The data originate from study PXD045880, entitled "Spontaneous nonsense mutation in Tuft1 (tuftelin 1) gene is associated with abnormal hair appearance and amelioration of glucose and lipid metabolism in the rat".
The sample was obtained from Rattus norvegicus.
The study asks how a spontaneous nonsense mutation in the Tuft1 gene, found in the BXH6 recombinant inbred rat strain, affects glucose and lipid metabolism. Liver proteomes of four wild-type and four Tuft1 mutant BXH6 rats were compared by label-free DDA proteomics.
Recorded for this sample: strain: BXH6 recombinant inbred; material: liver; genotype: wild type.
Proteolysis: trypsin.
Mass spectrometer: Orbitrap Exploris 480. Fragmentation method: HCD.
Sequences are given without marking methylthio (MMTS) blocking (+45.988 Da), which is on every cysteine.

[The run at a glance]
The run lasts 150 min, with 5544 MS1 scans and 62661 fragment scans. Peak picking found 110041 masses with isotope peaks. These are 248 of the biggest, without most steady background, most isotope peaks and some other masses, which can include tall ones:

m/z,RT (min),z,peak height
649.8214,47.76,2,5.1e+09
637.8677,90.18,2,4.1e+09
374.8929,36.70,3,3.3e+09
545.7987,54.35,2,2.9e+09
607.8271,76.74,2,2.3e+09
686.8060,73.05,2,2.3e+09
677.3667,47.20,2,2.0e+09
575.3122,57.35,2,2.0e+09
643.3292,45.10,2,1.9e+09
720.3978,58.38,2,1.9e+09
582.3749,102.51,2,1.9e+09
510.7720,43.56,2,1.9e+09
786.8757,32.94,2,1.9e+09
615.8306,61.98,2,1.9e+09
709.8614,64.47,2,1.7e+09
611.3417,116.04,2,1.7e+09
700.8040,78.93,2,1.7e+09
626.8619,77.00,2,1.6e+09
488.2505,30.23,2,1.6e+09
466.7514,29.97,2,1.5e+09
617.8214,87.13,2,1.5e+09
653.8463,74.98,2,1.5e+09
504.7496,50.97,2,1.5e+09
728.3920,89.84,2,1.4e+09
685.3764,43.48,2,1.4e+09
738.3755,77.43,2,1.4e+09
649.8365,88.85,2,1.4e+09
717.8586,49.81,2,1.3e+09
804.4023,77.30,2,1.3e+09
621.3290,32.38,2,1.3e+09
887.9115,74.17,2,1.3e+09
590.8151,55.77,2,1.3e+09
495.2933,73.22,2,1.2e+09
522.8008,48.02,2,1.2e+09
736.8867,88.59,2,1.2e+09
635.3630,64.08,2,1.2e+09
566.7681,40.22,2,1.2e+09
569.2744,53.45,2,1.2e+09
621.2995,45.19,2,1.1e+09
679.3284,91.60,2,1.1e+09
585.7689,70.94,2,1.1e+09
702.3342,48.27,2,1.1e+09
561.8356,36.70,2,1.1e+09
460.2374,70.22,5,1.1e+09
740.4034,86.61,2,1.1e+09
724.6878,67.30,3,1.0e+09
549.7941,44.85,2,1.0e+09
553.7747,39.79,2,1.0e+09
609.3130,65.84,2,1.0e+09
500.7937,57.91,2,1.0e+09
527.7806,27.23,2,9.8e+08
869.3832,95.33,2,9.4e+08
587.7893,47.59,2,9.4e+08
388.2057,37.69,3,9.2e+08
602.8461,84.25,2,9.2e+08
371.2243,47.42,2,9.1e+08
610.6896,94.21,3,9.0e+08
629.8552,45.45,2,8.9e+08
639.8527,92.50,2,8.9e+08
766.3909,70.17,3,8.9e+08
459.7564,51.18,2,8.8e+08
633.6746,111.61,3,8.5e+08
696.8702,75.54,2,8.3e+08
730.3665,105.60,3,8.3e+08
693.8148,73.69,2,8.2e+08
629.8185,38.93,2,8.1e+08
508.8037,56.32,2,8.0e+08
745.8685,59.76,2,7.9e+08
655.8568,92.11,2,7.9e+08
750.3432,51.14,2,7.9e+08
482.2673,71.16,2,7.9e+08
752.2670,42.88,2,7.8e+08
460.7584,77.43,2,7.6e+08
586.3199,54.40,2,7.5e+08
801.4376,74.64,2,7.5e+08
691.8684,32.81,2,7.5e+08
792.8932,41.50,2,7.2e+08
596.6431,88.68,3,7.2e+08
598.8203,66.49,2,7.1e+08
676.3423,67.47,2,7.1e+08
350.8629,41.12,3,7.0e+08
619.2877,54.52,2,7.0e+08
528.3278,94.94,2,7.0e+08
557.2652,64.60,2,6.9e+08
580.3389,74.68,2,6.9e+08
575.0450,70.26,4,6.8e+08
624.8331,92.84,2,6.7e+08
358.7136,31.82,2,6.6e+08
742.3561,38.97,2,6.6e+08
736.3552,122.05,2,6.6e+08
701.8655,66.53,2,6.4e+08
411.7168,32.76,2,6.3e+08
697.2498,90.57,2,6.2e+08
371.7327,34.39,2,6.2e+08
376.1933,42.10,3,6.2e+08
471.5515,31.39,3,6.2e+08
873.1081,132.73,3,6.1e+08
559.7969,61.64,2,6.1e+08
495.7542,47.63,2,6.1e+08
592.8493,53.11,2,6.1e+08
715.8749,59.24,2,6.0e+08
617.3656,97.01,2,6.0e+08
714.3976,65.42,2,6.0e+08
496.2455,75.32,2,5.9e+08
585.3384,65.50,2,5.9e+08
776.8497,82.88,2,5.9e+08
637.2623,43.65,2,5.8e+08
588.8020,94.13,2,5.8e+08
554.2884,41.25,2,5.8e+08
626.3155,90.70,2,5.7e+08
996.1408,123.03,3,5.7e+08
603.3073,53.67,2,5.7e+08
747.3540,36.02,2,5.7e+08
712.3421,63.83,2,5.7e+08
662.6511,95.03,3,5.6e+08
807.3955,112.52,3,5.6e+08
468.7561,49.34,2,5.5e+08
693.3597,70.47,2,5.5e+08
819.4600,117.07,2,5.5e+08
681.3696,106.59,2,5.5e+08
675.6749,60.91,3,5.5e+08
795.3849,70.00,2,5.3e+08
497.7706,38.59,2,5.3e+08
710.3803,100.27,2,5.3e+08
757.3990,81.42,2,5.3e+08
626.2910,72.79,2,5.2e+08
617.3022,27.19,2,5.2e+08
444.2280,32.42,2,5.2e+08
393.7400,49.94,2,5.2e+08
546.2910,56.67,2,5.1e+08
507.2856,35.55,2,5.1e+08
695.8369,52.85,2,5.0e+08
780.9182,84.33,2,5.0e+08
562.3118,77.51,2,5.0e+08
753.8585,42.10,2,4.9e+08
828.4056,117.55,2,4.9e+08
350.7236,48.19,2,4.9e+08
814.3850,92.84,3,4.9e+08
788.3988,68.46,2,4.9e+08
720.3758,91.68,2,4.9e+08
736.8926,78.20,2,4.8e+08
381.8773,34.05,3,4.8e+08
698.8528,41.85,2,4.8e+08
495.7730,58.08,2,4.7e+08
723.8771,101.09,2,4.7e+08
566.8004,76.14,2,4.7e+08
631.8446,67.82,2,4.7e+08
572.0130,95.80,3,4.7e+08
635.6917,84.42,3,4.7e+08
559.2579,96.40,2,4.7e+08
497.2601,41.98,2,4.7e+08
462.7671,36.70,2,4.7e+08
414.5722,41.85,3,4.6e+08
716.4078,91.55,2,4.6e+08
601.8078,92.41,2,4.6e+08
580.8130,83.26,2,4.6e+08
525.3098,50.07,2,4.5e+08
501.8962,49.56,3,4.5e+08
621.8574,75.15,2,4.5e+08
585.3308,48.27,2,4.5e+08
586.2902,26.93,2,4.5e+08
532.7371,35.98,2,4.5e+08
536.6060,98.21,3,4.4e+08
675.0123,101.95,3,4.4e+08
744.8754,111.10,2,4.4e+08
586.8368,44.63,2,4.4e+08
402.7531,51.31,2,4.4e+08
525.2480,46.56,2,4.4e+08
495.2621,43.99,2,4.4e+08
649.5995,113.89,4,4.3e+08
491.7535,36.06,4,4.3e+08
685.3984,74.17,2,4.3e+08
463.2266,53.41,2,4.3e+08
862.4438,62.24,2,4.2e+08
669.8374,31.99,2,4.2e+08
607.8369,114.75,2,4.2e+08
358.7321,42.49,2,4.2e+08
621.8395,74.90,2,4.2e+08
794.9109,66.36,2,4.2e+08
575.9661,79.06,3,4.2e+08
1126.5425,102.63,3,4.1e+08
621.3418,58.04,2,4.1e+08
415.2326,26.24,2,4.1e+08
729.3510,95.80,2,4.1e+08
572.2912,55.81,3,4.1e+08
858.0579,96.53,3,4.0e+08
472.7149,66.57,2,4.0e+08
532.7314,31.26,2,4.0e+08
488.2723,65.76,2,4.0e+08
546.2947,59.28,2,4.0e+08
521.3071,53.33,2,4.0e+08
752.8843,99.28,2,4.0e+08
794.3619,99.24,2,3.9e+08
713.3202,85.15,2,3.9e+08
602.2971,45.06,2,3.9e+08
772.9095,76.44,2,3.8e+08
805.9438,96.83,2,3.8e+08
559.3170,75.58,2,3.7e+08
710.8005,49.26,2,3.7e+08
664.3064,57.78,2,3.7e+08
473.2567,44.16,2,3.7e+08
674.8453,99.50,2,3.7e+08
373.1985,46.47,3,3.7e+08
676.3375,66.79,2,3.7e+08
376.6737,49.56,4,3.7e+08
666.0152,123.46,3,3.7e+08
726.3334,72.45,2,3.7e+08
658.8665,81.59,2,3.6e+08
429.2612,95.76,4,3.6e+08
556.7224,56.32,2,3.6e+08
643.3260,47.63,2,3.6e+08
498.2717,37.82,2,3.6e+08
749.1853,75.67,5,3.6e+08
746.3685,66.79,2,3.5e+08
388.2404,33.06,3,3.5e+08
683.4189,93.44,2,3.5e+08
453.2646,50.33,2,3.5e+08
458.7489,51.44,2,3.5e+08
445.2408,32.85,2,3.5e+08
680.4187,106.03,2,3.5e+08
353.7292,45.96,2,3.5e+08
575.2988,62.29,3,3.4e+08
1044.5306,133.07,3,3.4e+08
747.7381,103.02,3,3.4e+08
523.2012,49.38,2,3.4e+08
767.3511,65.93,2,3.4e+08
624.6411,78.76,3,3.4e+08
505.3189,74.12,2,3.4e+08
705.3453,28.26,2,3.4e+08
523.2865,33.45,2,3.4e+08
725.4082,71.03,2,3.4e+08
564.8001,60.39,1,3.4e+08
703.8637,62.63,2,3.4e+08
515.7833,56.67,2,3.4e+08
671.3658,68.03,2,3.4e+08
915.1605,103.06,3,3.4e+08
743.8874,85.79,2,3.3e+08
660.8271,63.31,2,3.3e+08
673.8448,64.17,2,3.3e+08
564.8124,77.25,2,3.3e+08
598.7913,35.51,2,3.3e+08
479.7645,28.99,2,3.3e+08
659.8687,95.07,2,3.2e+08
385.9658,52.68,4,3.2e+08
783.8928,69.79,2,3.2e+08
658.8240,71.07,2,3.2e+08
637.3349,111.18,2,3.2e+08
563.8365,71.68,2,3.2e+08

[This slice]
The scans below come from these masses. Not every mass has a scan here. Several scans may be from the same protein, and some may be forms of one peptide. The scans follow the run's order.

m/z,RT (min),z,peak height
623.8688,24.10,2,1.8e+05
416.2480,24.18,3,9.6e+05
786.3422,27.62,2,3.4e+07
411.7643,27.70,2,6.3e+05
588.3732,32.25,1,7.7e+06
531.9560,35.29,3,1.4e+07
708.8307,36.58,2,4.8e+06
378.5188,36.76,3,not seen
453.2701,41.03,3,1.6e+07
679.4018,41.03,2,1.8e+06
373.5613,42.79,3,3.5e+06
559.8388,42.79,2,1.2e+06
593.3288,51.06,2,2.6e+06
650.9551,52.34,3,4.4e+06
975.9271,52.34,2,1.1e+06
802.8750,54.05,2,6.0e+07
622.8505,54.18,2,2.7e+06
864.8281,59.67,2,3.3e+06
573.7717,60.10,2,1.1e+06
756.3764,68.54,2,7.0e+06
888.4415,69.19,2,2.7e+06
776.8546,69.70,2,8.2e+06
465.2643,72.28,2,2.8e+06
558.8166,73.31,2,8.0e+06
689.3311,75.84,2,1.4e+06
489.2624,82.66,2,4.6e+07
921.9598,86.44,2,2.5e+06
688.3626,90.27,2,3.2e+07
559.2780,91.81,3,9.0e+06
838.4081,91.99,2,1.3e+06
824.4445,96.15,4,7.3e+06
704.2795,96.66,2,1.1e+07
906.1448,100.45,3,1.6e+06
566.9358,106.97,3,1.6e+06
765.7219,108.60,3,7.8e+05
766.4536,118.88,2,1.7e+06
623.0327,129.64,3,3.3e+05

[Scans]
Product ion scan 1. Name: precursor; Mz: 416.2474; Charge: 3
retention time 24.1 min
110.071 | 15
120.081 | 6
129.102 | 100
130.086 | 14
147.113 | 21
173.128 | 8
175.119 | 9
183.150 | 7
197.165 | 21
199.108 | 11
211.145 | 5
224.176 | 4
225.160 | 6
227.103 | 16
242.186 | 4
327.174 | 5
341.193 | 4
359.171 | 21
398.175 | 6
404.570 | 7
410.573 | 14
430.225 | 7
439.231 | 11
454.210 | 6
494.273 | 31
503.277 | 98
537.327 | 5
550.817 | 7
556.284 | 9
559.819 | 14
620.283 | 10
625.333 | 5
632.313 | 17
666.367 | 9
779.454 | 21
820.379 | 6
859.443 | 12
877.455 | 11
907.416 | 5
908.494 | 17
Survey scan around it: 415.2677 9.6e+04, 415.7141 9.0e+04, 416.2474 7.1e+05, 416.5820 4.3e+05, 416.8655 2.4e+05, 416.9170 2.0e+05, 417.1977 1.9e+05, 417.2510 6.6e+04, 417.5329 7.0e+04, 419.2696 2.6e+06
Ranked matches:
1. KLPELERPHK [firm]
From: Elongin-A (Eloa, Q63187)
Peak assignments:
110.071	H immonium
129.102	y1-H2O
130.086	y1-NH3
147.113	y1
183.150	internal LP-CO
199.108	internal PE-CO
211.145	internal LP
224.176	b2-H2O
225.160	b2-NH3
227.103	internal PE
242.186	b2
410.573	prec-NH3³⁺
494.273	y8-H2O²⁺
503.277	y8²⁺
537.327	y4
550.817	b9²⁺
559.819	y9²⁺
625.333	internal PELER
666.367	y5
779.454	y6
908.494	y7

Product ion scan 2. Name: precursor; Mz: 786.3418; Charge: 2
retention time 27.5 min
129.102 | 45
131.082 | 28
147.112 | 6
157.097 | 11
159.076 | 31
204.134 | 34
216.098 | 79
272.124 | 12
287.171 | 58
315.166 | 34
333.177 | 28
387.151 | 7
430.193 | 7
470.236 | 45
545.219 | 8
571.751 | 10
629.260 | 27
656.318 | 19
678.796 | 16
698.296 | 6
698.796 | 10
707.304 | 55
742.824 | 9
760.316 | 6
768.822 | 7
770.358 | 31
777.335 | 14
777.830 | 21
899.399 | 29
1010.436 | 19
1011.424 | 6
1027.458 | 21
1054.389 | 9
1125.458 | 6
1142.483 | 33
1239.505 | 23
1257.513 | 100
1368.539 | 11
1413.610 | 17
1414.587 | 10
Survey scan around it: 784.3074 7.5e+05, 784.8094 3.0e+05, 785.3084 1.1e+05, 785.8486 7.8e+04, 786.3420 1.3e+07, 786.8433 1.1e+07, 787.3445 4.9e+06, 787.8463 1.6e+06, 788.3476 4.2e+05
Ranked matches:
1. SAGVDDQENWHEGK [firm]
From: Cytosol aminopeptidase (Lap3, Q68FS4)
Peak assignments:
129.102	y1-H2O
131.082	a2
147.112	y1
157.097	internal GV
159.076	b2
204.134	y2
216.098	b3
272.124	internal GVD
287.171	a4
315.166	b4
333.177	y3
387.151	internal GVDD
430.193	b5
470.236	y4
545.219	b6
571.751	y9²⁺
629.260	y10²⁺
656.318	y5
678.796	y11²⁺
698.296	y12-H2O²⁺
698.796	y12-NH3²⁺
707.304	y12²⁺
742.824	y13²⁺
770.358	y6
777.335	prec-H2O²⁺
777.830	prec-NH3²⁺
899.399	y7
1010.436	y8-NH3
1027.458	y8
1125.458	y9-NH3
1142.483	y9
1239.505	b11
1257.513	y10
1368.539	b12
1413.610	y12

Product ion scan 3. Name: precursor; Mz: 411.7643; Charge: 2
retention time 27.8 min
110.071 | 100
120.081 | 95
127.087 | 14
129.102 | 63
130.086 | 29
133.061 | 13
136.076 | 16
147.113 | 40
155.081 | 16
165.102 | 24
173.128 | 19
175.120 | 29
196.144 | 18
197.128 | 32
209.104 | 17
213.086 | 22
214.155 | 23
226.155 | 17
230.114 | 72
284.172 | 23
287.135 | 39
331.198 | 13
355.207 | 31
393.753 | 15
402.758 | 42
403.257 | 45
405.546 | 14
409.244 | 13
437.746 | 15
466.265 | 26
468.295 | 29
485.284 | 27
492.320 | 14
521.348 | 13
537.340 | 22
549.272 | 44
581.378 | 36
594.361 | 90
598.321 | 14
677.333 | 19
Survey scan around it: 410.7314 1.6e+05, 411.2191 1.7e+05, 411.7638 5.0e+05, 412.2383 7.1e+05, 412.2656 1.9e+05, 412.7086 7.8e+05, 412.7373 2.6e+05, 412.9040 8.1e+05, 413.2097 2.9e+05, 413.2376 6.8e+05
Ranked matches:
1. QLLLAHK [firm]
From: Cyclic AMP-dependent transcription factor ATF-2 (Atf2, Q00969)
Peak assignments:
110.071	H immonium
129.102	y1-H2O
130.086	y1-NH3
147.113	y1
214.155	a2
284.172	y2
355.207	y3
402.758	prec-H2O²⁺
468.295	y4
521.348	b5-H2O
581.378	y5

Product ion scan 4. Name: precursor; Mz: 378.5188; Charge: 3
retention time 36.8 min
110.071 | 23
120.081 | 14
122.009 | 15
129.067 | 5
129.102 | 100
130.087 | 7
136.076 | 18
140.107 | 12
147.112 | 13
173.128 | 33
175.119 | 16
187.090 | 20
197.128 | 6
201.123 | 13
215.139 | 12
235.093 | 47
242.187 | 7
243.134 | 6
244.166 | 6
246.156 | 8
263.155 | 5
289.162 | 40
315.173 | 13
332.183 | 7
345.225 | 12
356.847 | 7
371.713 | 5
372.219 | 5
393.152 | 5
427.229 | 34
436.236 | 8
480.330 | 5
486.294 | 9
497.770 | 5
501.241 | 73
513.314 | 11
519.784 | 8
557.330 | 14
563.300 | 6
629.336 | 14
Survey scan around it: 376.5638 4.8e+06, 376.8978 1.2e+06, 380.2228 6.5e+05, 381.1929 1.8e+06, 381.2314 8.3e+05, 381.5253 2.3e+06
Ranked matches:
1. CLELKPDNR [firm]
From: Peroxisomal targeting signal 1 receptor (Pex5, Q2M2R8)
Peak assignments:
122.009	a1
175.119	y1
235.093	a2
289.162	y2
315.173	y5²⁺
371.713	y6²⁺
427.229	y7-H2O²⁺
436.236	y7²⁺
501.241	y4
629.336	y5

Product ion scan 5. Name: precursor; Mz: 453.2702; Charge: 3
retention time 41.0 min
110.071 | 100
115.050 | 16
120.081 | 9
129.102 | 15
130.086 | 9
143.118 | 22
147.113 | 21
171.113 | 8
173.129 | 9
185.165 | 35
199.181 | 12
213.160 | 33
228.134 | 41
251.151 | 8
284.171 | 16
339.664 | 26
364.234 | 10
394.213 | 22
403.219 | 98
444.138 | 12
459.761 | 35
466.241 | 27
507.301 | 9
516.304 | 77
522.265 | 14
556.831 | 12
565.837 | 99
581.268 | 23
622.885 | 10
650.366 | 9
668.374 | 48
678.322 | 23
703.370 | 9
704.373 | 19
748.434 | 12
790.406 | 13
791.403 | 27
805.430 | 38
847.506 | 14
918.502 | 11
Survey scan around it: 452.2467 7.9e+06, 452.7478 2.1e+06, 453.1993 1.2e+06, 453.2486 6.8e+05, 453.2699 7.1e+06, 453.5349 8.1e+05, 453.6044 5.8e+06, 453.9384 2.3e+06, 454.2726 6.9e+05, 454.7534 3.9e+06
Ranked matches:
1. GGLVLIHGEVVHK [firm]
From: Phytanoyl-CoA dioxygenase domain-containing protein 1 (Phyhd1, Q5BJP9)
Peak assignments:
110.071	H immonium
115.050	b2
129.102	y1-H2O
130.086	y1-NH3
143.118	internal GL-CO
147.113	y1
171.113	internal GL
185.165	internal LV-CO
213.160	internal LV
228.134	b3
251.151	internal IH
284.171	y2
364.234	internal LIH
394.213	y7-H2O²⁺
403.219	y7²⁺
459.761	y8²⁺
507.301	y9-H2O²⁺
516.304	y9²⁺
556.831	y10-H2O²⁺
565.837	y10²⁺
650.366	y6-H2O
668.374	y6
805.430	y7

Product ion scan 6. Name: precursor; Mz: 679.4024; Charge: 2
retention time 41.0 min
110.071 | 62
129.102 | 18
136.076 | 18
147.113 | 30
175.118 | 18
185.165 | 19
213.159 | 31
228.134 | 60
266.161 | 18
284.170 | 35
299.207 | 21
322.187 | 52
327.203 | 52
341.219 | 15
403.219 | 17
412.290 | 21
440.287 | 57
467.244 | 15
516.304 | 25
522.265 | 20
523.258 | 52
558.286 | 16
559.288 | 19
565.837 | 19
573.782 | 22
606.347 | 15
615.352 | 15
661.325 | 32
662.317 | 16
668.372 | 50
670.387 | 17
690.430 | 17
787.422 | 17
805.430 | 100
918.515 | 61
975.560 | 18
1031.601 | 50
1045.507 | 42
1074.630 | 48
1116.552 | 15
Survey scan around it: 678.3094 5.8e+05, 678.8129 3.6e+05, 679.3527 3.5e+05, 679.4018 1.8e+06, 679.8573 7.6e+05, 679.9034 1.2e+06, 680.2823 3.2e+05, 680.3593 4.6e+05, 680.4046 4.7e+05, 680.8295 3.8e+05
The same neutral mass as scan 5, at another charge and at about the same time. The peaks in common include that scan's b3, y1, y2, y6, y7, y7²⁺, y9²⁺ and y10²⁺.
Ranked matches:
1. GGLVLIHGEVVHK [firm]
From: Phytanoyl-CoA dioxygenase domain-containing protein 1 (Phyhd1, Q5BJP9)
Peak assignments:
110.071	H immonium
129.102	y1-H2O
147.113	y1
185.165	internal LV-CO
213.159	internal LV
228.134	b3
266.161	y2-H2O
284.170	y2
299.207	a4
327.203	b4
403.219	y7²⁺
412.290	a5
440.287	b5
516.304	y9²⁺
565.837	y10²⁺
606.347	b12²⁺
668.372	y6
690.430	b7
787.422	y7-H2O
805.430	y7
918.515	y8
975.560	b10
1031.601	y9
1074.630	b11

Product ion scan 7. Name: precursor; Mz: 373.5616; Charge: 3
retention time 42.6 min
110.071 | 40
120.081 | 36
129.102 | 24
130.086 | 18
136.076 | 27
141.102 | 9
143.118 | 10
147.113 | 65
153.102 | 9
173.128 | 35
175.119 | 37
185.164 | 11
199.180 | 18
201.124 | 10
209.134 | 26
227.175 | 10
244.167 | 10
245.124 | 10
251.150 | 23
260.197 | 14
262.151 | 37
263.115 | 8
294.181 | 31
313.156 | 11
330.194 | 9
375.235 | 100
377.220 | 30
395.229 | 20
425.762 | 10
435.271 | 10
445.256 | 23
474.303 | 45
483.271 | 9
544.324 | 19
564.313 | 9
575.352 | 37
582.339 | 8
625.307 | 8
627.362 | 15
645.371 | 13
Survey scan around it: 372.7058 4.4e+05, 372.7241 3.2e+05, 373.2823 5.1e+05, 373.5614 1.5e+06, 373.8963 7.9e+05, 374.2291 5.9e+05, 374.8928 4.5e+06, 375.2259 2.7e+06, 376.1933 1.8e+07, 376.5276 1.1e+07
Ranked matches:
1. LHPPVTVISR [firm]
From: Cytochrome P450 4F1 (Cyp4f1, P33274) (or a close relative)
Peak assignments:
110.071	H immonium
173.128	internal VT-CO
175.119	y1
201.124	internal VT
245.124	y2-NH3
251.150	b2
262.151	y2
294.181	internal PPV
330.194	b3-H2O
375.235	y3
395.229	internal PPVT
425.762	y8-H2O²⁺
445.256	b4
474.303	y4
544.324	b5
575.352	y5
627.362	b6-H2O
645.371	b6

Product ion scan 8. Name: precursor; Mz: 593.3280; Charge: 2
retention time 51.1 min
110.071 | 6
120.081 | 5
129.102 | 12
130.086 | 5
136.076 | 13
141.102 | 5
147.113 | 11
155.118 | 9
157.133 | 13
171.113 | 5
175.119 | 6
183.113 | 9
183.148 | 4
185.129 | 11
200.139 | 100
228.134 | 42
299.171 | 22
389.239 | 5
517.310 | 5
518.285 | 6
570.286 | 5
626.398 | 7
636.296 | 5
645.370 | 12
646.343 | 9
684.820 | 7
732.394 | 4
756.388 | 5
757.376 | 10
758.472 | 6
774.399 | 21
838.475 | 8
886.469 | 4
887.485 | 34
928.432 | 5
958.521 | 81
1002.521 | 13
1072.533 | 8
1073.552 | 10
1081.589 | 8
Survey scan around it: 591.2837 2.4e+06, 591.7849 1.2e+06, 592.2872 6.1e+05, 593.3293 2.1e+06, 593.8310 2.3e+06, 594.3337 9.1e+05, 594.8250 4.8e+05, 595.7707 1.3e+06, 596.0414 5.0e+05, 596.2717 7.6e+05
Ranked matches:
1. NIAIQQELEK [firm]
From: STAM-binding protein (Stambp, Q8R424)
Peak assignments:
129.102	y1-H2O
130.086	y1-NH3
147.113	y1
157.133	internal IA-CO
185.129	internal IA
200.139	a2
228.134	b2
299.171	b3
389.239	y3
518.285	y4
646.343	y5
756.388	y6-H2O
757.376	y6-NH3
774.399	y6
887.485	y7
958.521	y8

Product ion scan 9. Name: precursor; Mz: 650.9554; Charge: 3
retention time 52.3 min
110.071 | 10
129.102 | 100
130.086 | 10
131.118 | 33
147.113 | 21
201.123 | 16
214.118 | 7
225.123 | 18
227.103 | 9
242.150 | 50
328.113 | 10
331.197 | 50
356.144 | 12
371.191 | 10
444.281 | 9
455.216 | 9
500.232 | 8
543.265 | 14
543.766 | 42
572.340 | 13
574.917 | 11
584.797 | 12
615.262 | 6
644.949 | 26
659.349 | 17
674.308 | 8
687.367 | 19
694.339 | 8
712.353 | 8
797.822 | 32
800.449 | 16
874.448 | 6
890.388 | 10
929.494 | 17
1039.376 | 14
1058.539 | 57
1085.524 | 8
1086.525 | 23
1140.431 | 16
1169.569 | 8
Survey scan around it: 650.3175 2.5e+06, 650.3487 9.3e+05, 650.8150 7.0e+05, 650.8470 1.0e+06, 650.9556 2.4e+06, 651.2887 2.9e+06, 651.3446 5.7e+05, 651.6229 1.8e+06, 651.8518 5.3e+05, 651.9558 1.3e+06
Ranked matches:
1. EVKPEEVTCSEHCLQK [good]
From: Mitochondrial import inner membrane translocase subunit Tim9 (Timm9, Q9WV97)
Peak assignments:
110.071	H immonium
129.102	y1-H2O
130.086	y1-NH3
147.113	y1
201.123	a2
356.144	internal PEE
455.216	internal PEEV
574.917	y14³⁺
644.949	prec-H2O³⁺
674.308	y5
694.339	b6-H2O
712.353	b6
797.822	y13²⁺
890.388	y7
1039.376	y8
1140.431	y9

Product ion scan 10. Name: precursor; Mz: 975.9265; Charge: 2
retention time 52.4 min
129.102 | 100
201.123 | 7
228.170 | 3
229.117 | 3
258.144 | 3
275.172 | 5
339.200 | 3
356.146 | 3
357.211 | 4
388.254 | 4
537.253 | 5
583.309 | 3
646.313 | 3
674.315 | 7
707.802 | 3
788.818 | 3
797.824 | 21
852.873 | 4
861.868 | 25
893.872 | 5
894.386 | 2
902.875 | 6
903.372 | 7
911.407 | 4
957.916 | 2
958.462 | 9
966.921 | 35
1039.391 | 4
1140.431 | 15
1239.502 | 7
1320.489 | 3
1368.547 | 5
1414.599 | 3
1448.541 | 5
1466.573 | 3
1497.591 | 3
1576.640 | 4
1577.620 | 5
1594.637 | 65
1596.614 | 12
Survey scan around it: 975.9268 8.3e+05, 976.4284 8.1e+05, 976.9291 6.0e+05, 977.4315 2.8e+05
Same neutral mass as scan 9, in a different charge state and at about the same time. The peaks in common include that scan's y5, y8, y9 and y13²⁺.
Ranked matches:
1. EVKPEEVTCSEHCLQK [firm]
From: Mitochondrial import inner membrane translocase subunit Tim9 (Timm9, Q9WV97)
Peak assignments:
129.102	y1-H2O
201.123	a2
228.170	internal VK
229.117	b2
258.144	y2-NH3
275.172	y2
339.200	b3-H2O
356.146	internal PEE
357.211	b3
388.254	y3
537.253	y4
583.309	b5
674.315	y5
707.802	b12²⁺
788.818	y13-H2O²⁺
797.824	y13²⁺
852.873	y14-H2O²⁺
861.868	y14²⁺
893.872	b15-H2O²⁺
902.875	b15²⁺
903.372	b15²⁺ M+1
911.407	y15²⁺
966.921	prec-H2O²⁺
1039.391	y8
1140.431	y9
1239.502	y10
1368.547	y11
1414.599	b12
1497.591	y12
1576.640	y13-H2O
1577.620	y13-NH3
1594.637	y13

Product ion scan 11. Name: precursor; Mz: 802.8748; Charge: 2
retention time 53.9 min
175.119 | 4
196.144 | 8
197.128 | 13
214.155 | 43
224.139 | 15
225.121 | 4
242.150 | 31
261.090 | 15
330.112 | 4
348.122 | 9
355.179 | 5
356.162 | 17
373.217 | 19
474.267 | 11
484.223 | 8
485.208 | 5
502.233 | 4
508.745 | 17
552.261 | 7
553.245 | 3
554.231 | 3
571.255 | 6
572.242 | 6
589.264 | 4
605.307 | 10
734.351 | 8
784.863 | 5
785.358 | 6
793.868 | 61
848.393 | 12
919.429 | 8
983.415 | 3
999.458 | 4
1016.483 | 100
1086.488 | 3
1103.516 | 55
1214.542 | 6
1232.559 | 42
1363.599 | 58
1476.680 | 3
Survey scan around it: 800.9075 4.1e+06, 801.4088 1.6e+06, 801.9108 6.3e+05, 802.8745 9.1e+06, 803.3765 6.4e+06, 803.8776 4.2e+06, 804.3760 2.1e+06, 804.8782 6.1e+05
Ranked matches:
1. QLMESPANEMTPTR [firm]
From: Cytosol aminopeptidase (Lap3, Q68FS4)
Peak assignments:
175.119	y1
214.155	a2
224.139	b2-H2O
225.121	b2-NH3
242.150	b2
261.090	internal ME
330.112	internal MES-H2O
348.122	internal MES
355.179	b3-H2O
356.162	b3-NH3
373.217	y3
474.267	y4
484.223	b4-H2O
485.208	b4-NH3
502.233	b4
508.745	y9²⁺
552.261	y10²⁺
571.255	b5-H2O
572.242	b5-NH3
589.264	b5
605.307	y5
734.351	y6
793.868	prec-H2O²⁺
848.393	y7
919.429	y8
983.415	b9-NH3
999.458	y9-NH3
1016.483	y9
1086.488	y10-NH3
1103.516	y10
1214.542	y11-H2O
1232.559	y11
1363.599	y12
1476.680	y13

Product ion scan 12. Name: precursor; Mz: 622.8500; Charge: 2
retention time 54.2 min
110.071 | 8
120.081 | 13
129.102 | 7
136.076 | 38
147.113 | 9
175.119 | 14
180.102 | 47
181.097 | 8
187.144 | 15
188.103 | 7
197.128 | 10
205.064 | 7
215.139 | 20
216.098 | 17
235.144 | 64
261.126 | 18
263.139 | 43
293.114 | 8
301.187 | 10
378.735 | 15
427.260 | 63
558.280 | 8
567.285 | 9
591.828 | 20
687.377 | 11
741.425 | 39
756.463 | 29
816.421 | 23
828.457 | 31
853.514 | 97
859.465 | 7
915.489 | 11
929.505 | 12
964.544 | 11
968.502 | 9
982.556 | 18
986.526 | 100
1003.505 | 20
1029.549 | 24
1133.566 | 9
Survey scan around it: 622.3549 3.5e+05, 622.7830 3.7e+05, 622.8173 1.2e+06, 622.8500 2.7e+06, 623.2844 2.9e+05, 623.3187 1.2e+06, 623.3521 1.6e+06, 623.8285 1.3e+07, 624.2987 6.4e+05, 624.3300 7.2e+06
Ranked matches:
1. VYEPPAQVTLK [good]
From: Intercellular adhesion molecule 2 (Icam2, F7F7V6)
Peak assignments:
129.102	y1-H2O
136.076	Y immonium
147.113	y1
187.144	internal TL-CO
197.128	internal TL-H2O
215.139	internal TL
235.144	a2
263.139	b2
293.114	internal YE
378.735	y7²⁺
427.260	y8²⁺
756.463	y7
853.514	y8
964.544	y9-H2O
982.556	y9
Looks chimeric with: IM[Oxidation]GTSPLQIDR, charge 2, m/z 623.83; its peaks: y1 175.119, b2 261.126, y6 741.425, y7 828.457, y8 929.505, y9 986.526, y10 1133.566

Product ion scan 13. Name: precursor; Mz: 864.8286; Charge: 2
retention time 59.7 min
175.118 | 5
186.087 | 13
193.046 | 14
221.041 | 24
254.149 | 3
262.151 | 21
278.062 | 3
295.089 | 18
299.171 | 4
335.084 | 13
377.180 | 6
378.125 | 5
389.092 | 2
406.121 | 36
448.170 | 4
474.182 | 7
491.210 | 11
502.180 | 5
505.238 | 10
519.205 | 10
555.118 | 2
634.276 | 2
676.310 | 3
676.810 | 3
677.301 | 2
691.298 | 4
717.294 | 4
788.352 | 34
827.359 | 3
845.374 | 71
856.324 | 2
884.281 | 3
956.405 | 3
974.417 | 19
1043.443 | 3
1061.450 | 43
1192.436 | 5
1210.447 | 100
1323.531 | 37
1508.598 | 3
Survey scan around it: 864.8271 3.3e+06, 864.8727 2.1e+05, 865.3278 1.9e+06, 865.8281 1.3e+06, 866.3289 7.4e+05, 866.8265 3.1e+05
Ranked matches:
1. ACGQICSEGPGEQDSR [firm]
From: Elastin microfibril interfacer 1 (Emilin1, A0A8I6AGS7)
Peak assignments:
175.118	y1
186.087	internal GQ
193.046	a2
221.041	b2
262.151	y2
278.062	b3
299.171	internal GQI
335.084	internal CGQ
377.180	y3
378.125	a4
389.092	b4-NH3
406.121	b4
448.170	internal CGQI
491.210	a5
502.180	b5-NH3
505.238	y4
519.205	b5
634.276	y5
691.298	y6
717.294	y13-H2O²⁺
788.352	y7
827.359	y8-H2O
845.374	y8
884.281	b8
956.405	y9-H2O
974.417	y9
1043.443	y10-H2O
1061.450	y10
1192.436	y11-H2O
1210.447	y11
1323.531	y12
1508.598	y14

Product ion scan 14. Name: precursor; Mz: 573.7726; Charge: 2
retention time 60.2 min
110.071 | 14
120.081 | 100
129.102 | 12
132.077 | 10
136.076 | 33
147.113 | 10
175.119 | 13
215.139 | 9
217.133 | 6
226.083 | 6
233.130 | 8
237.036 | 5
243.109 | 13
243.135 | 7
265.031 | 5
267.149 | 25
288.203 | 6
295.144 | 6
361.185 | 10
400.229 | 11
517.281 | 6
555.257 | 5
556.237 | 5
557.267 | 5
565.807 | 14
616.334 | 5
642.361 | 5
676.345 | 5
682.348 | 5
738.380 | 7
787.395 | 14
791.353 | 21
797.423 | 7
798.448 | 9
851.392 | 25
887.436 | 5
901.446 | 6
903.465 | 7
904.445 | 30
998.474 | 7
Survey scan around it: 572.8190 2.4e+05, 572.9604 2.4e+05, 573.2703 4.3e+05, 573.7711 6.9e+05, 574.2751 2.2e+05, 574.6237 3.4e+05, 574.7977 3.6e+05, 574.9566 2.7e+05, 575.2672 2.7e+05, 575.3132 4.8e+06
Ranked matches:
1. NQLCEIPQR [firm]
From: Leucine rich repeat containing 40 (Lrrc40, A0A8I6GL58)
Peak assignments:
175.119	y1
226.083	b2-NH3
243.109	b2
400.229	y3
642.361	y5
791.353	y6
904.445	y7

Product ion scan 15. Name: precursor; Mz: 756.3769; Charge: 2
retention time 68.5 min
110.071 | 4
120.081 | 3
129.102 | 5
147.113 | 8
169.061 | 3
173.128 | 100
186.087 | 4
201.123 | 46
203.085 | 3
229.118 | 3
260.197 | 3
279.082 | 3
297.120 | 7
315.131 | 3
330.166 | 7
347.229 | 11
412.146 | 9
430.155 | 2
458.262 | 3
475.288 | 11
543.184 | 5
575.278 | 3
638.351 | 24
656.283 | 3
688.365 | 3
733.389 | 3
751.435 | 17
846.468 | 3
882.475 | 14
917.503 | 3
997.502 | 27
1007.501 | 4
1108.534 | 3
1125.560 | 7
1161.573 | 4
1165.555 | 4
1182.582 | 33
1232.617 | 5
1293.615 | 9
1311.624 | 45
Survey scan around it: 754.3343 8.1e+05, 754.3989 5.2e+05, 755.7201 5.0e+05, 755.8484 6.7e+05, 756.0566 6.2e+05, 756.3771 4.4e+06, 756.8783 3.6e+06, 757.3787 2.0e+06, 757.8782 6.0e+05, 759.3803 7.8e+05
Ranked matches:
1. TVEGQDMLYQSLK [firm]
From: AP-1 complex subunit beta-1 (Ap1b1, P52303)
Peak assignments:
129.102	y1-H2O
147.113	y1
173.128	a2
186.087	internal GQ
201.123	b2
229.118	internal VE
260.197	y2
297.120	internal EGQ-H2O
315.131	internal EGQ
330.166	b3
347.229	y3
430.155	internal EGQD
458.262	y4-NH3
475.288	y4
638.351	y5
751.435	y6
882.475	y7
997.502	y8
1108.534	y9-NH3
1125.560	y9
1165.555	y10-NH3
1182.582	y10
1293.615	y11-H2O
1311.624	y11

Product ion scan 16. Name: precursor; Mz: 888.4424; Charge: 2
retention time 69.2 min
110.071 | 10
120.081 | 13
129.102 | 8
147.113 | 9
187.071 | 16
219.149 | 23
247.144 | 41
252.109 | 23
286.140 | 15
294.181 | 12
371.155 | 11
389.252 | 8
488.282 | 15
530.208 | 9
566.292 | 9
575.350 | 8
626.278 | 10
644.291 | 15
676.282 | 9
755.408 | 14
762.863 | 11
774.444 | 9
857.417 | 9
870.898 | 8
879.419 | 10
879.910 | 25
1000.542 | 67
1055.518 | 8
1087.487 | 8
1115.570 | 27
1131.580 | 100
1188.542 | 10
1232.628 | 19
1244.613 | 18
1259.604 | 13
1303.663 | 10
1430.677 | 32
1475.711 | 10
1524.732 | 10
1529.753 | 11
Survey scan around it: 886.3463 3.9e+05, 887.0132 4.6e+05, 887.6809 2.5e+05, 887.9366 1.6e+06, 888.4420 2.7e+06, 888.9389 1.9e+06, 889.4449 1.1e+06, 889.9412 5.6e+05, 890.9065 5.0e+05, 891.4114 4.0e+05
Ranked matches:
1. VFVGEEDPEAQSVTLR [firm]
From: FERM domain containing kindlin 3 (Fermt3, B2GVB9)
Peak assignments:
120.081	F immonium
219.149	a2
247.144	b2
286.140	internal VGE
389.252	y3
575.350	y5
774.444	y7
1000.542	y9
1115.570	y10
1244.613	y11
1430.677	y13
1529.753	y14

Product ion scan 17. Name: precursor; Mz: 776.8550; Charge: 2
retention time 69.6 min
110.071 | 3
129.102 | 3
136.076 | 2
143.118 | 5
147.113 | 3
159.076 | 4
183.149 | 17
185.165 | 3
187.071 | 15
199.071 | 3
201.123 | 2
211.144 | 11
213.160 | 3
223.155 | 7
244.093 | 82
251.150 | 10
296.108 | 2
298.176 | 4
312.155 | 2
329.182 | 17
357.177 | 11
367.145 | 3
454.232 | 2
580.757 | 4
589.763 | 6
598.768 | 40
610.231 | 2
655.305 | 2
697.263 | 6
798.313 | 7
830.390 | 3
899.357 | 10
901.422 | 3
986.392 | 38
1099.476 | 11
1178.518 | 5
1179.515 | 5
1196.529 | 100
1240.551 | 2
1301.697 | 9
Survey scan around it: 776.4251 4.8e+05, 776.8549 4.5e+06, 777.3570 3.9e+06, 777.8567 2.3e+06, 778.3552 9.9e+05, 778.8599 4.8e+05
Ranked matches:
1. DAGLPLSTTSNEACK [firm]
From: Tetratricopeptide repeat protein 38 (Ttc38, D4ACL2)
Peak assignments:
129.102	y1-H2O
147.113	y1
159.076	a2
183.149	internal LP-CO
187.071	b2
201.123	internal LS
211.144	internal LP
244.093	b3
296.108	y2
298.176	internal PLS
329.182	a4
357.177	b4
367.145	y3
454.232	b5
589.763	y11-H2O²⁺
598.768	y11²⁺
610.231	y5
655.305	y12²⁺
697.263	y6
798.313	y7
899.357	y8
986.392	y9
1099.476	y10
1178.518	y11-H2O
1179.515	y11-H2O M+1
1196.529	y11

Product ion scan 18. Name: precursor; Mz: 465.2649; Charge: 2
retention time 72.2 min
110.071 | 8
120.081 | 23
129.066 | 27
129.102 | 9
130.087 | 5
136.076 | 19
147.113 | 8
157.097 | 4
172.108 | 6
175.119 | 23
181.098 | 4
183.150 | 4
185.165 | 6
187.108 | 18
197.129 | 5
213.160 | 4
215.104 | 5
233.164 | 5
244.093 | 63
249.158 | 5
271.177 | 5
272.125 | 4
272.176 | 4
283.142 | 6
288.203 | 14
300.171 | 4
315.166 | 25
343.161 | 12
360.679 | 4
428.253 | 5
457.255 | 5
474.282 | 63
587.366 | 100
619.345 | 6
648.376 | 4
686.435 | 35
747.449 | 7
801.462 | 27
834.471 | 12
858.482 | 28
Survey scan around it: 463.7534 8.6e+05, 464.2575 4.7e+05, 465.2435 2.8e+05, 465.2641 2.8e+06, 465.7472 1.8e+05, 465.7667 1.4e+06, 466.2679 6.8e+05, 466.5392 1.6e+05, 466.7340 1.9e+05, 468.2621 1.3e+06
Ranked matches:
1. AGDVLWLR [firm]
From: FERM domain containing kindlin 3 (Fermt3, B2GVB9)
Peak assignments:
129.066	b2
175.119	y1
185.165	internal VL-CO
187.108	internal DV-CO
213.160	internal VL
215.104	internal DV
244.093	b3
271.177	y2-NH3
272.125	internal GDV
272.176	internal LW-CO
288.203	y2
300.171	internal LW
315.166	a4
343.161	b4
457.255	y3-NH3
474.282	y3
587.366	y4
686.435	y5
801.462	y6
858.482	y7

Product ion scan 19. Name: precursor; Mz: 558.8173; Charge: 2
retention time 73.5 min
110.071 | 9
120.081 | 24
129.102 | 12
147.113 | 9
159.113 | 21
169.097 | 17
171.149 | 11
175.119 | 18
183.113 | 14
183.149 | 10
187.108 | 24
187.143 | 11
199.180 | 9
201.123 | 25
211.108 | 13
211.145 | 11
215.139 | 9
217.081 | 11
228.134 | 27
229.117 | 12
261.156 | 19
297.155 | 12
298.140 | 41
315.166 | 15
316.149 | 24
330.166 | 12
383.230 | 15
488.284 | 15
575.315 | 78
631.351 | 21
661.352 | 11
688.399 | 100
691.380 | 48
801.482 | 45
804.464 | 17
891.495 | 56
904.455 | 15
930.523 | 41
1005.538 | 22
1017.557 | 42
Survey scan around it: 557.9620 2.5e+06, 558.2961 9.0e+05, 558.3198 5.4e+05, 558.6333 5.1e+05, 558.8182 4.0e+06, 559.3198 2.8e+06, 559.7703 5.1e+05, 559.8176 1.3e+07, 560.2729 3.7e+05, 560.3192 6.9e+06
Ranked matches:
1. VSEILSALER [firm]
From: Elastin microfibril interfacer 1 (Emilin1, A0A8I6AGS7)
Peak assignments:
159.113	a2
169.097	b2-H2O
175.119	y1
183.113	internal LS-H2O
187.108	b2
201.123	internal LS
217.081	internal SE
298.140	b3-H2O
316.149	b3
330.166	internal SEI
488.284	y4
575.315	y5
688.399	y6
801.482	y7
930.523	y8
1017.557	y9

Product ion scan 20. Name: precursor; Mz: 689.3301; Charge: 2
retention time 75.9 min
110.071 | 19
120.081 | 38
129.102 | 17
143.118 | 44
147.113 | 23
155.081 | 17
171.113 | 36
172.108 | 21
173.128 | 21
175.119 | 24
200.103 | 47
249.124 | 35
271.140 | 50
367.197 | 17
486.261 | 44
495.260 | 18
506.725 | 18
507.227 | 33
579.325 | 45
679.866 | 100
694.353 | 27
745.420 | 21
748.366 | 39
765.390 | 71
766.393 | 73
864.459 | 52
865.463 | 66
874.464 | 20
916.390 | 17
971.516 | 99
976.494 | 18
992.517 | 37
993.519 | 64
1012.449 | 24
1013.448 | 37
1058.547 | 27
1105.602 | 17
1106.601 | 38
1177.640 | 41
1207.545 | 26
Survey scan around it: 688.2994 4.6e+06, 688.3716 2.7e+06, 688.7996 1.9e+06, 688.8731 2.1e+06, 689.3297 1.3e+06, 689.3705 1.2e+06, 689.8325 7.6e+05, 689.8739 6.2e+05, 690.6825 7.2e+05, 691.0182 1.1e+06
Ranked matches:
1. GLCSPELQSEIR [firm]
From: KH and NYN domain containing (Khnyn, A0ABK0LZS8)
Peak assignments:
143.118	a2
171.113	b2
175.119	y1
486.261	y8²⁺
745.420	y6
874.464	y7
971.516	y8
1058.547	y9
1207.545	y10
Looks chimeric with: QAALQVADGFISR, charge 2, m/z 688.37; its peaks: b2 200.103, b3 271.140, y5 579.325, y6 694.353, y7 765.390, y8 864.459, y9 992.517, y10 1105.602

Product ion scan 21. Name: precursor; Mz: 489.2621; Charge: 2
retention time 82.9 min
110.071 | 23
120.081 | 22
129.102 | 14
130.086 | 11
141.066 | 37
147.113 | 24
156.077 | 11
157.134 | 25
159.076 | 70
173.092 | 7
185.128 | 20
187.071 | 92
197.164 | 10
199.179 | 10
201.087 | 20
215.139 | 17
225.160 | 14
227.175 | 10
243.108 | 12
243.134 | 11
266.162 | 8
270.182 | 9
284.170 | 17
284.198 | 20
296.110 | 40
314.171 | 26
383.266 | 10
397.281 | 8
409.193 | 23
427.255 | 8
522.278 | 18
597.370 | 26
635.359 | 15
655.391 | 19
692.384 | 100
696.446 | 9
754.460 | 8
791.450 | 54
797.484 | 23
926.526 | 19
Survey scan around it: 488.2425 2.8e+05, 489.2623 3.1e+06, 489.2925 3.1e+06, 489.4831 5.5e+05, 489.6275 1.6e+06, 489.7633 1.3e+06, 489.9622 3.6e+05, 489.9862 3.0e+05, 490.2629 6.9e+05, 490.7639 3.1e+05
Ranked matches:
1. GEVGLLICK [firm]
From: Long-chain fatty acid transport protein 2 (Slc27a2, P97524)
Peak assignments:
129.102	y1-H2O
130.086	y1-NH3
147.113	y1
159.076	a2
187.071	b2
199.179	internal LL-CO
227.175	internal LL
270.182	internal VGL
284.198	internal GLL
296.110	y2
383.266	internal VGLL
397.281	internal GLLI
409.193	y3
522.278	y4
635.359	y5
692.384	y6
791.450	y7

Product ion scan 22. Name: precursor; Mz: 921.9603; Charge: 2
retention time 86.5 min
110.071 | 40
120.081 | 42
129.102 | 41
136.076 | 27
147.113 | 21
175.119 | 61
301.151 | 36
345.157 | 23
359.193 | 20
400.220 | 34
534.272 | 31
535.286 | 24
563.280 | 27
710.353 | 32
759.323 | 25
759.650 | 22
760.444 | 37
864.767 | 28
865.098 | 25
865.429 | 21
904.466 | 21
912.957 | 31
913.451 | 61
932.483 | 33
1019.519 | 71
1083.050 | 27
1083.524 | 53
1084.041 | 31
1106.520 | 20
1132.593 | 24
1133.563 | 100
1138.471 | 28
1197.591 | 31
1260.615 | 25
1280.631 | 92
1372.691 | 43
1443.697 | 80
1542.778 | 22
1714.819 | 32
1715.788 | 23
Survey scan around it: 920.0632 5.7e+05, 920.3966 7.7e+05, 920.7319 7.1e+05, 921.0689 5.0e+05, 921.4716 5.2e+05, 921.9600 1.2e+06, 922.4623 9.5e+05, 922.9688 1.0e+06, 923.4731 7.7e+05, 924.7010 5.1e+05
Ranked matches:
1. KGDVYFNSGDLLMIDR [firm]
From: Long-chain fatty acid transport protein 2 (Slc27a2, P97524)
Peak assignments:
120.081	F immonium
136.076	Y immonium
175.119	y1
301.151	b3
400.220	b4
534.272	y4
535.286	a5
563.280	b5
710.353	b6
760.444	y6
912.957	prec-H2O²⁺
913.451	prec-NH3²⁺
932.483	y8
1019.519	y9
1133.563	y10
1280.631	y11
1443.697	y12
1542.778	y13
1714.819	y15

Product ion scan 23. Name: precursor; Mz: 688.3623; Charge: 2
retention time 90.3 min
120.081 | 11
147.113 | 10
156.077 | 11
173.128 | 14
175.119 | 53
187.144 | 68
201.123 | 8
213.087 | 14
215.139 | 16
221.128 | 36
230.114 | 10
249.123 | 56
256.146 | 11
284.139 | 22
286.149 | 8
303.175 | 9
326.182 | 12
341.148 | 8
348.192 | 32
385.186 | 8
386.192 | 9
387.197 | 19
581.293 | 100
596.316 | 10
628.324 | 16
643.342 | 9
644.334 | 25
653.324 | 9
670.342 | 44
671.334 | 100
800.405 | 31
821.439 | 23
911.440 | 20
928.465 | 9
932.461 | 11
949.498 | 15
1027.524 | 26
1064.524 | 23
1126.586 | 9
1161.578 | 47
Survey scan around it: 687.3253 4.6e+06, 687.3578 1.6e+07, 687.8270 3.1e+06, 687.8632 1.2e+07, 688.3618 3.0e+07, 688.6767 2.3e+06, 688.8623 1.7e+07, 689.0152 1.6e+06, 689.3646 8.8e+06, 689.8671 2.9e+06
Ranked matches:
1. TLPDQGLDEFLK [good]
From: Cytochrome P450 4F1 (Cyp4f1, P33274)
Peak assignments:
120.081	F immonium
147.113	y1
187.144	a2
215.139	b2
341.148	internal PDQ
581.293	y10²⁺
821.439	y7
949.498	y8
1064.524	y9
1161.578	y10

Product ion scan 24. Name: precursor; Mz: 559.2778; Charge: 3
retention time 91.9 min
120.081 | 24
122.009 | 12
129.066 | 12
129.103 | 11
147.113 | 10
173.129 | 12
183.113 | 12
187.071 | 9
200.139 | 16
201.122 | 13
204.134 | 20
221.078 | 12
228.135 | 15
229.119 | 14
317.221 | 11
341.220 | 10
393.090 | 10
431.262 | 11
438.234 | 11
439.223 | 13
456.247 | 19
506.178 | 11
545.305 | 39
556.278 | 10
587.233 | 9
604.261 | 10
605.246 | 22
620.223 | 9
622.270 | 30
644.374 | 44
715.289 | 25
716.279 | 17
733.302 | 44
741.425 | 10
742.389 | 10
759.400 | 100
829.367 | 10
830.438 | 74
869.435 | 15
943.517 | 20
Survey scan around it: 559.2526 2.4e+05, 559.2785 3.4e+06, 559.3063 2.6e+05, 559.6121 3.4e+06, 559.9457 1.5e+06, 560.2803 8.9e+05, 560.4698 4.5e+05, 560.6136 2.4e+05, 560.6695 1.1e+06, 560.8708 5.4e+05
Ranked matches:
1. QVIDCQLADVNNLGK [firm]
From: Cytosol aminopeptidase (Lap3, Q68FS4)
Peak assignments:
129.103	y1-H2O
147.113	y1
187.071	internal AD
200.139	a2
201.122	internal ID-CO
204.134	y2
228.135	b2
229.119	internal ID
317.221	y3
341.220	b3
393.090	internal DCQ
431.262	y4
438.234	b4-H2O
439.223	b4-NH3
456.247	b4
506.178	internal IDCQ
545.305	y5
587.233	b5-H2O
605.246	b5
644.374	y6
715.289	b6-H2O
716.279	b6-NH3
733.302	b6
759.400	y7
829.367	b7-NH3
830.438	y8
943.517	y9

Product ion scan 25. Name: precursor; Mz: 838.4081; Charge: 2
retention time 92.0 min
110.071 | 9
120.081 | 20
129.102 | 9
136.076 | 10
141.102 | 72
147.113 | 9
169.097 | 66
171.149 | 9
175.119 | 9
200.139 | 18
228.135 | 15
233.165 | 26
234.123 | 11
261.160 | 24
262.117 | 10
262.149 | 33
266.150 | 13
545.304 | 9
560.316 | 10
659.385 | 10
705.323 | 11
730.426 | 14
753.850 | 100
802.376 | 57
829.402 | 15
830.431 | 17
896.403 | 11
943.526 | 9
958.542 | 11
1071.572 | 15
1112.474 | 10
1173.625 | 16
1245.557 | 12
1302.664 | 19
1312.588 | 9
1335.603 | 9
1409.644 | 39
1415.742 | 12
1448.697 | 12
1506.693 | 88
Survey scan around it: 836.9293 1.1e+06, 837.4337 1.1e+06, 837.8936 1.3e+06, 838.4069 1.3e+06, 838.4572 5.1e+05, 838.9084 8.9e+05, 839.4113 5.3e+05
The same neutral mass as scan 24, in a different charge state and at about the same time. Recurring here: that scan's b2, y1, y5, y8 and y9.
Ranked matches:
1. QVIDCQLADVNNLGK [firm]
From: Cytosol aminopeptidase (Lap3, Q68FS4)
Peak assignments:
129.102	y1-H2O
147.113	y1
200.139	a2
228.135	b2
545.304	y5
829.402	prec-H2O²⁺
830.431	y8
943.526	y9
1071.572	y10
1245.557	b11
1335.603	y12
1448.697	y13

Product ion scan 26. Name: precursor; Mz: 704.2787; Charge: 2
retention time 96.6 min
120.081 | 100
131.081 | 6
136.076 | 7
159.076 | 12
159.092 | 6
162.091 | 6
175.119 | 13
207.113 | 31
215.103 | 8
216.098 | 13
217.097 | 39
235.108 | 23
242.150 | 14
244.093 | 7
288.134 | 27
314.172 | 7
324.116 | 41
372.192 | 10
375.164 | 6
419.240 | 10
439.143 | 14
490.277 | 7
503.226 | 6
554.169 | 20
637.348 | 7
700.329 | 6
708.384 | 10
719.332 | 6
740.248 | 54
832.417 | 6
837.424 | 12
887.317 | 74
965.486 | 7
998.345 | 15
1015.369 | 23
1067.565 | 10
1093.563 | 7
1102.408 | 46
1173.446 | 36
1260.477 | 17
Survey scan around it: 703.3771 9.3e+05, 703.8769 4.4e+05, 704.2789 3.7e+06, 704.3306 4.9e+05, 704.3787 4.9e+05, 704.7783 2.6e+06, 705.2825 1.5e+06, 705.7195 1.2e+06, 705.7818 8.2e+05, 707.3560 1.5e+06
Ranked matches:
1. FSASQFWDDCR [firm]
From: Long-chain fatty acid transport protein 2 (Slc27a2, P97524)
Peak assignments:
120.081	F immonium
131.081	internal SA-CO
159.076	internal SA
159.092	W immonium
175.119	y1
207.113	a2
216.098	internal SQ
217.097	b2-H2O
235.108	b2
288.134	b3-H2O
324.116	y2
375.164	b4-H2O
439.143	y3
503.226	b5-H2O
554.169	y4
740.248	y5
887.317	y6
998.345	y7-NH3
1015.369	y7
1102.408	y8
1173.446	y9
1260.477	y10

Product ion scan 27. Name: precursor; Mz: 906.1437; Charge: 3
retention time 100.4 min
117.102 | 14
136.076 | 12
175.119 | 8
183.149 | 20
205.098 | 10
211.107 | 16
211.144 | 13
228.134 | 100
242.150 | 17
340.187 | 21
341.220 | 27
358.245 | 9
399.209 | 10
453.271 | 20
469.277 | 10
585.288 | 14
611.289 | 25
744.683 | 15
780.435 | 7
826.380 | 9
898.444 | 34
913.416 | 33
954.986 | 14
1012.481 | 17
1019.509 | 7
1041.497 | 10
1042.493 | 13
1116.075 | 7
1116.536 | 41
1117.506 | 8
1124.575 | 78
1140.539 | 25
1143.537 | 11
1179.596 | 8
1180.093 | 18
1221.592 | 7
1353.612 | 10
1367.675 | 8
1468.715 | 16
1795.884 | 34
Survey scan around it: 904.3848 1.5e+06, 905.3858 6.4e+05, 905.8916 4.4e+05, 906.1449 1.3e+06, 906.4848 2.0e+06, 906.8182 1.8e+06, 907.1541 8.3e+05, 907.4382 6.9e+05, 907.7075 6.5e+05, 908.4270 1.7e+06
Ranked matches:
1. VQIQPLELPMVTNIQVSSQPDSHR [firm]
From: Interferon-induced protein 35 (Ifi35, F7FJL7)
Peak assignments:
175.119	y1
183.149	internal PL-CO
211.107	b2-NH3
211.144	internal PL
228.134	b2
242.150	internal QI
340.187	internal PLE
341.220	b3
399.209	y3
453.271	internal PLEL
469.277	b4
611.289	y5
826.380	y7
898.444	y16²⁺
913.416	y8
954.986	y17²⁺
1012.481	y9
1019.509	y18²⁺
1124.575	y20²⁺
1140.539	y10
1179.596	y21-H2O²⁺
1180.093	y21-NH3²⁺
1367.675	y12
1468.715	y13
1795.884	y16

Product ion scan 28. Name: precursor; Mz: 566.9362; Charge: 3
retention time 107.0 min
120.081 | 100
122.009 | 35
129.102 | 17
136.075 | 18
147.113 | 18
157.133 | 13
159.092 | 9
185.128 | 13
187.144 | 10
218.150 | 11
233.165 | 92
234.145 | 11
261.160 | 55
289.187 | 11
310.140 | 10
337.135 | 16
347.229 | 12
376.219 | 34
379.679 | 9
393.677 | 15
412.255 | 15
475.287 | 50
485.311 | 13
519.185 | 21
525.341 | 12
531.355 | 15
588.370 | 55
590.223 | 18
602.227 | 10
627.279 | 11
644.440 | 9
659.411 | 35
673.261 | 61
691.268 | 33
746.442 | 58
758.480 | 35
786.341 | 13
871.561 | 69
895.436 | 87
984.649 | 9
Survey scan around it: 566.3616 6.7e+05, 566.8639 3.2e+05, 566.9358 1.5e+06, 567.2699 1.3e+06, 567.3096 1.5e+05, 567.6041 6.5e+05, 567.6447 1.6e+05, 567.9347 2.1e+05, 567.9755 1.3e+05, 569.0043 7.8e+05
Ranked matches:
1. ADM[Oxidation]GGAATICSAIVSAAK [firm]
From: Cytosol aminopeptidase (Lap3, Q68FS4)
Peak assignments:
129.102	y1-H2O
147.113	y1
157.133	internal AI-CO
185.128	internal AI
218.150	y2
289.187	y3
376.219	y4
475.287	y5
519.185	b6
588.370	y6
590.223	b7
659.411	y7
673.261	b8-H2O
691.268	b8
746.442	y8
786.341	b9-H2O
895.436	y9

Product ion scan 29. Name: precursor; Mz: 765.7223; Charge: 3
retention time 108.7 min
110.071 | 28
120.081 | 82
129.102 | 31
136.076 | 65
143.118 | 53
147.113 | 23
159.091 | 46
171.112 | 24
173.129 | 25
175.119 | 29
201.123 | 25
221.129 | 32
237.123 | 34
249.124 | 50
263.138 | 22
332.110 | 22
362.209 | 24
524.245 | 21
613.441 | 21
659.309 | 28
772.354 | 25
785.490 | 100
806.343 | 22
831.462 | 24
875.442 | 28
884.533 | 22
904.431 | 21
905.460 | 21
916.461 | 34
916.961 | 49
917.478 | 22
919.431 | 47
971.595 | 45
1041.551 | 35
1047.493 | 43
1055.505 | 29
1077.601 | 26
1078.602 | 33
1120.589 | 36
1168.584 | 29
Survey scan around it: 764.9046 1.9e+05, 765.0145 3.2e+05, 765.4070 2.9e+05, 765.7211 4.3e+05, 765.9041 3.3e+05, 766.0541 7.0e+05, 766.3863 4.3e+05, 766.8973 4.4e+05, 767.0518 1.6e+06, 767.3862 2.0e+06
Ranked matches:
1. TYFAHDALQQCSVGDIVLLR [good]
From: Small ribosomal subunit protein uS17m (Mrps17, A6J0Q4)
Peak assignments:
110.071	H immonium
120.081	F immonium
136.076	Y immonium
175.119	y1
237.123	a2
524.245	b9²⁺
613.441	y5
785.490	y7
806.343	b7
919.431	b8
971.595	y9
1047.493	b9
1120.589	y10

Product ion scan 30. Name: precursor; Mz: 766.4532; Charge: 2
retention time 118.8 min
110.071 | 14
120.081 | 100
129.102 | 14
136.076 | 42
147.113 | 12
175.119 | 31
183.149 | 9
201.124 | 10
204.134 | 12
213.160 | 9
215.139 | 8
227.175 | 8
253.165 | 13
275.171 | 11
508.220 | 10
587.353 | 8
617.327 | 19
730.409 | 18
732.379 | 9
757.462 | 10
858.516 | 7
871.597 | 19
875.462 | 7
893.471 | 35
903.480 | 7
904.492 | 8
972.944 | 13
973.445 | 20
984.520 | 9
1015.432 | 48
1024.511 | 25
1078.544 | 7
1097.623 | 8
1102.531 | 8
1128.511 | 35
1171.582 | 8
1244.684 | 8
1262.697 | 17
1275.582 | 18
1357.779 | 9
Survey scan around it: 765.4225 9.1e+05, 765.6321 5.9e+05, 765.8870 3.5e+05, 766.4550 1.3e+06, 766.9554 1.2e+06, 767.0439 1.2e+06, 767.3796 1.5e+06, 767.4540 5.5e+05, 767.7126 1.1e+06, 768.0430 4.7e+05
Ranked matches:
1. LRECLPLIIFLR [good]
From: Small ribosomal subunit protein eS4 (Rps4x, P62703)
Peak assignments:
120.081	F immonium
175.119	y1
253.165	b2-NH3
984.520	b8
1097.623	b9
1244.684	b10
1262.697	y10
1357.779	b11

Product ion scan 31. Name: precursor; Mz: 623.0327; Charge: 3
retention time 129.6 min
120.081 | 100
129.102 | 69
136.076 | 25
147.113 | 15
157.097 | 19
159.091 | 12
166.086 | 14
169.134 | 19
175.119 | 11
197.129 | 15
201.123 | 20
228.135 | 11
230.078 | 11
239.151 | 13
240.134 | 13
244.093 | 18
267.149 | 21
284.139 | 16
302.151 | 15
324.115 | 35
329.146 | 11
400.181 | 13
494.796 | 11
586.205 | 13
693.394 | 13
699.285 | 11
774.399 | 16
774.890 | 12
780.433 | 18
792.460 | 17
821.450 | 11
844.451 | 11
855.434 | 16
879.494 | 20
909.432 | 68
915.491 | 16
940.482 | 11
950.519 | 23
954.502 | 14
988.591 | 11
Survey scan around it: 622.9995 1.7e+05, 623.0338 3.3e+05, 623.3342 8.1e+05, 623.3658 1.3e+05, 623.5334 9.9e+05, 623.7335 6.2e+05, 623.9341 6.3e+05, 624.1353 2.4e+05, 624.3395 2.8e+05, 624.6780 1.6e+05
Ranked matches:
1. IPFPVPEVPVVFQGLTK [good]
From: Interferon-induced protein 35 (Ifi35, F7FJL7)
Peak assignments:
120.081	F immonium
129.102	y1-H2O
147.113	y1
201.123	y4-NH3²⁺
494.796	y9²⁺
693.394	y6
780.433	b7
792.460	y7
879.494	b8
988.591	y9

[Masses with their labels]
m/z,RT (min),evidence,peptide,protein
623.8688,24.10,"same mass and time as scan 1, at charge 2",KLPELERPHK,Eloa
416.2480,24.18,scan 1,KLPELERPHK,Eloa
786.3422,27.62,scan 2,SAGVDDQENWHEGK,Lap3
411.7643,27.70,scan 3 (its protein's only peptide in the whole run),QLLLAHK,Atf2 (rests on one peptide)
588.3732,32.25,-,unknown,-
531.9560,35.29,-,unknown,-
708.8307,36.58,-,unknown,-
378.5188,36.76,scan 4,CLELKPDNR,Pex5
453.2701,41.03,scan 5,GGLVLIHGEVVHK,Phyhd1
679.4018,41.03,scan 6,GGLVLIHGEVVHK,Phyhd1
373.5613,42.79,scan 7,LHPPVTVISR,Cyp4f1 (or a close relative)
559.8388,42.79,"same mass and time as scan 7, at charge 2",LHPPVTVISR,Cyp4f1 (or a close relative)
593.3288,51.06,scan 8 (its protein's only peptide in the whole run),NIAIQQELEK,Stambp (rests on one peptide)
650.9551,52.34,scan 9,EVKPEEVTCSEHCLQK,Timm9
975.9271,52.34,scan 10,EVKPEEVTCSEHCLQK,Timm9
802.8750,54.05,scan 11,QLMESPANEMTPTR,Lap3
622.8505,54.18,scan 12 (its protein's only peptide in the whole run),VYEPPAQVTLK,Icam2 (rests on one peptide)
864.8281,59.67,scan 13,ACGQICSEGPGEQDSR,Emilin1
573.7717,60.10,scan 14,NQLCEIPQR,Lrrc40
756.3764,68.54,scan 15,TVEGQDMLYQSLK,Ap1b1
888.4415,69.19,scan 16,VFVGEEDPEAQSVTLR,Fermt3
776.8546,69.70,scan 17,DAGLPLSTTSNEACK,Ttc38
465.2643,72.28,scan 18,AGDVLWLR,Fermt3
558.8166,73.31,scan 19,VSEILSALER,Emilin1
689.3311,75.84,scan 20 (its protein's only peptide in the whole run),GLCSPELQSEIR,Khnyn (rests on one peptide)
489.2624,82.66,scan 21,GEVGLLICK,Slc27a2
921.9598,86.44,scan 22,KGDVYFNSGDLLMIDR,Slc27a2
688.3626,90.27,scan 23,TLPDQGLDEFLK,Cyp4f1
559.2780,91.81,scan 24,QVIDCQLADVNNLGK,Lap3
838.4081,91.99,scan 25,QVIDCQLADVNNLGK,Lap3
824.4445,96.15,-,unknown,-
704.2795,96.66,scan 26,FSASQFWDDCR,Slc27a2
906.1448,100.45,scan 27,VQIQPLELPMVTNIQVSSQPDSHR,Ifi35
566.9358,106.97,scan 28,ADM[Oxidation]GGAATICSAIVSAAK,Lap3
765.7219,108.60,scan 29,TYFAHDALQQCSVGDIVLLR,Mrps17
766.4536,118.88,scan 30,LRECLPLIIFLR,Rps4x
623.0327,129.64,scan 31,IPFPVPEVPVVFQGLTK,Ifi35

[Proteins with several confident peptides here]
- Scans 2, 11, 24, 25 and 28: 4 peptides of Cytosol aminopeptidase (Lap3, Q68FS4). These scans cover residues 105-118, 201-214, 304-321 and 441-455 of its 519 residues.
- Scans 7 and 23: 2 peptides of Cytochrome P450 4F1 (Cyp4f1, P33274). These scans cover residues 277-288 and 391-400 of its 524 residues. 1 of the peptides could also come from a close relative.
- Scans 13 and 19: 2 peptides of Elastin microfibril interfacer 1 (Emilin1, A0A8I6AGS7). These scans cover residues 525-550 of its 1064 residues.
- Scans 16 and 18: 2 peptides of FERM domain containing kindlin 3 (Fermt3, B2GVB9). These scans cover residues 20-35 and 243-250 of its 665 residues.
- Scans 21, 22 and 26: 3 peptides of Long-chain fatty acid transport protein 2 (Slc27a2, P97524). These scans cover residues 292-302, 420-428 and 456-471 of its 620 residues.
- Scans 27 and 31: 2 peptides of Interferon-induced protein 35 (Ifi35, F7FJL7). These scans cover residues 41-57 and 111-134 of its 286 residues.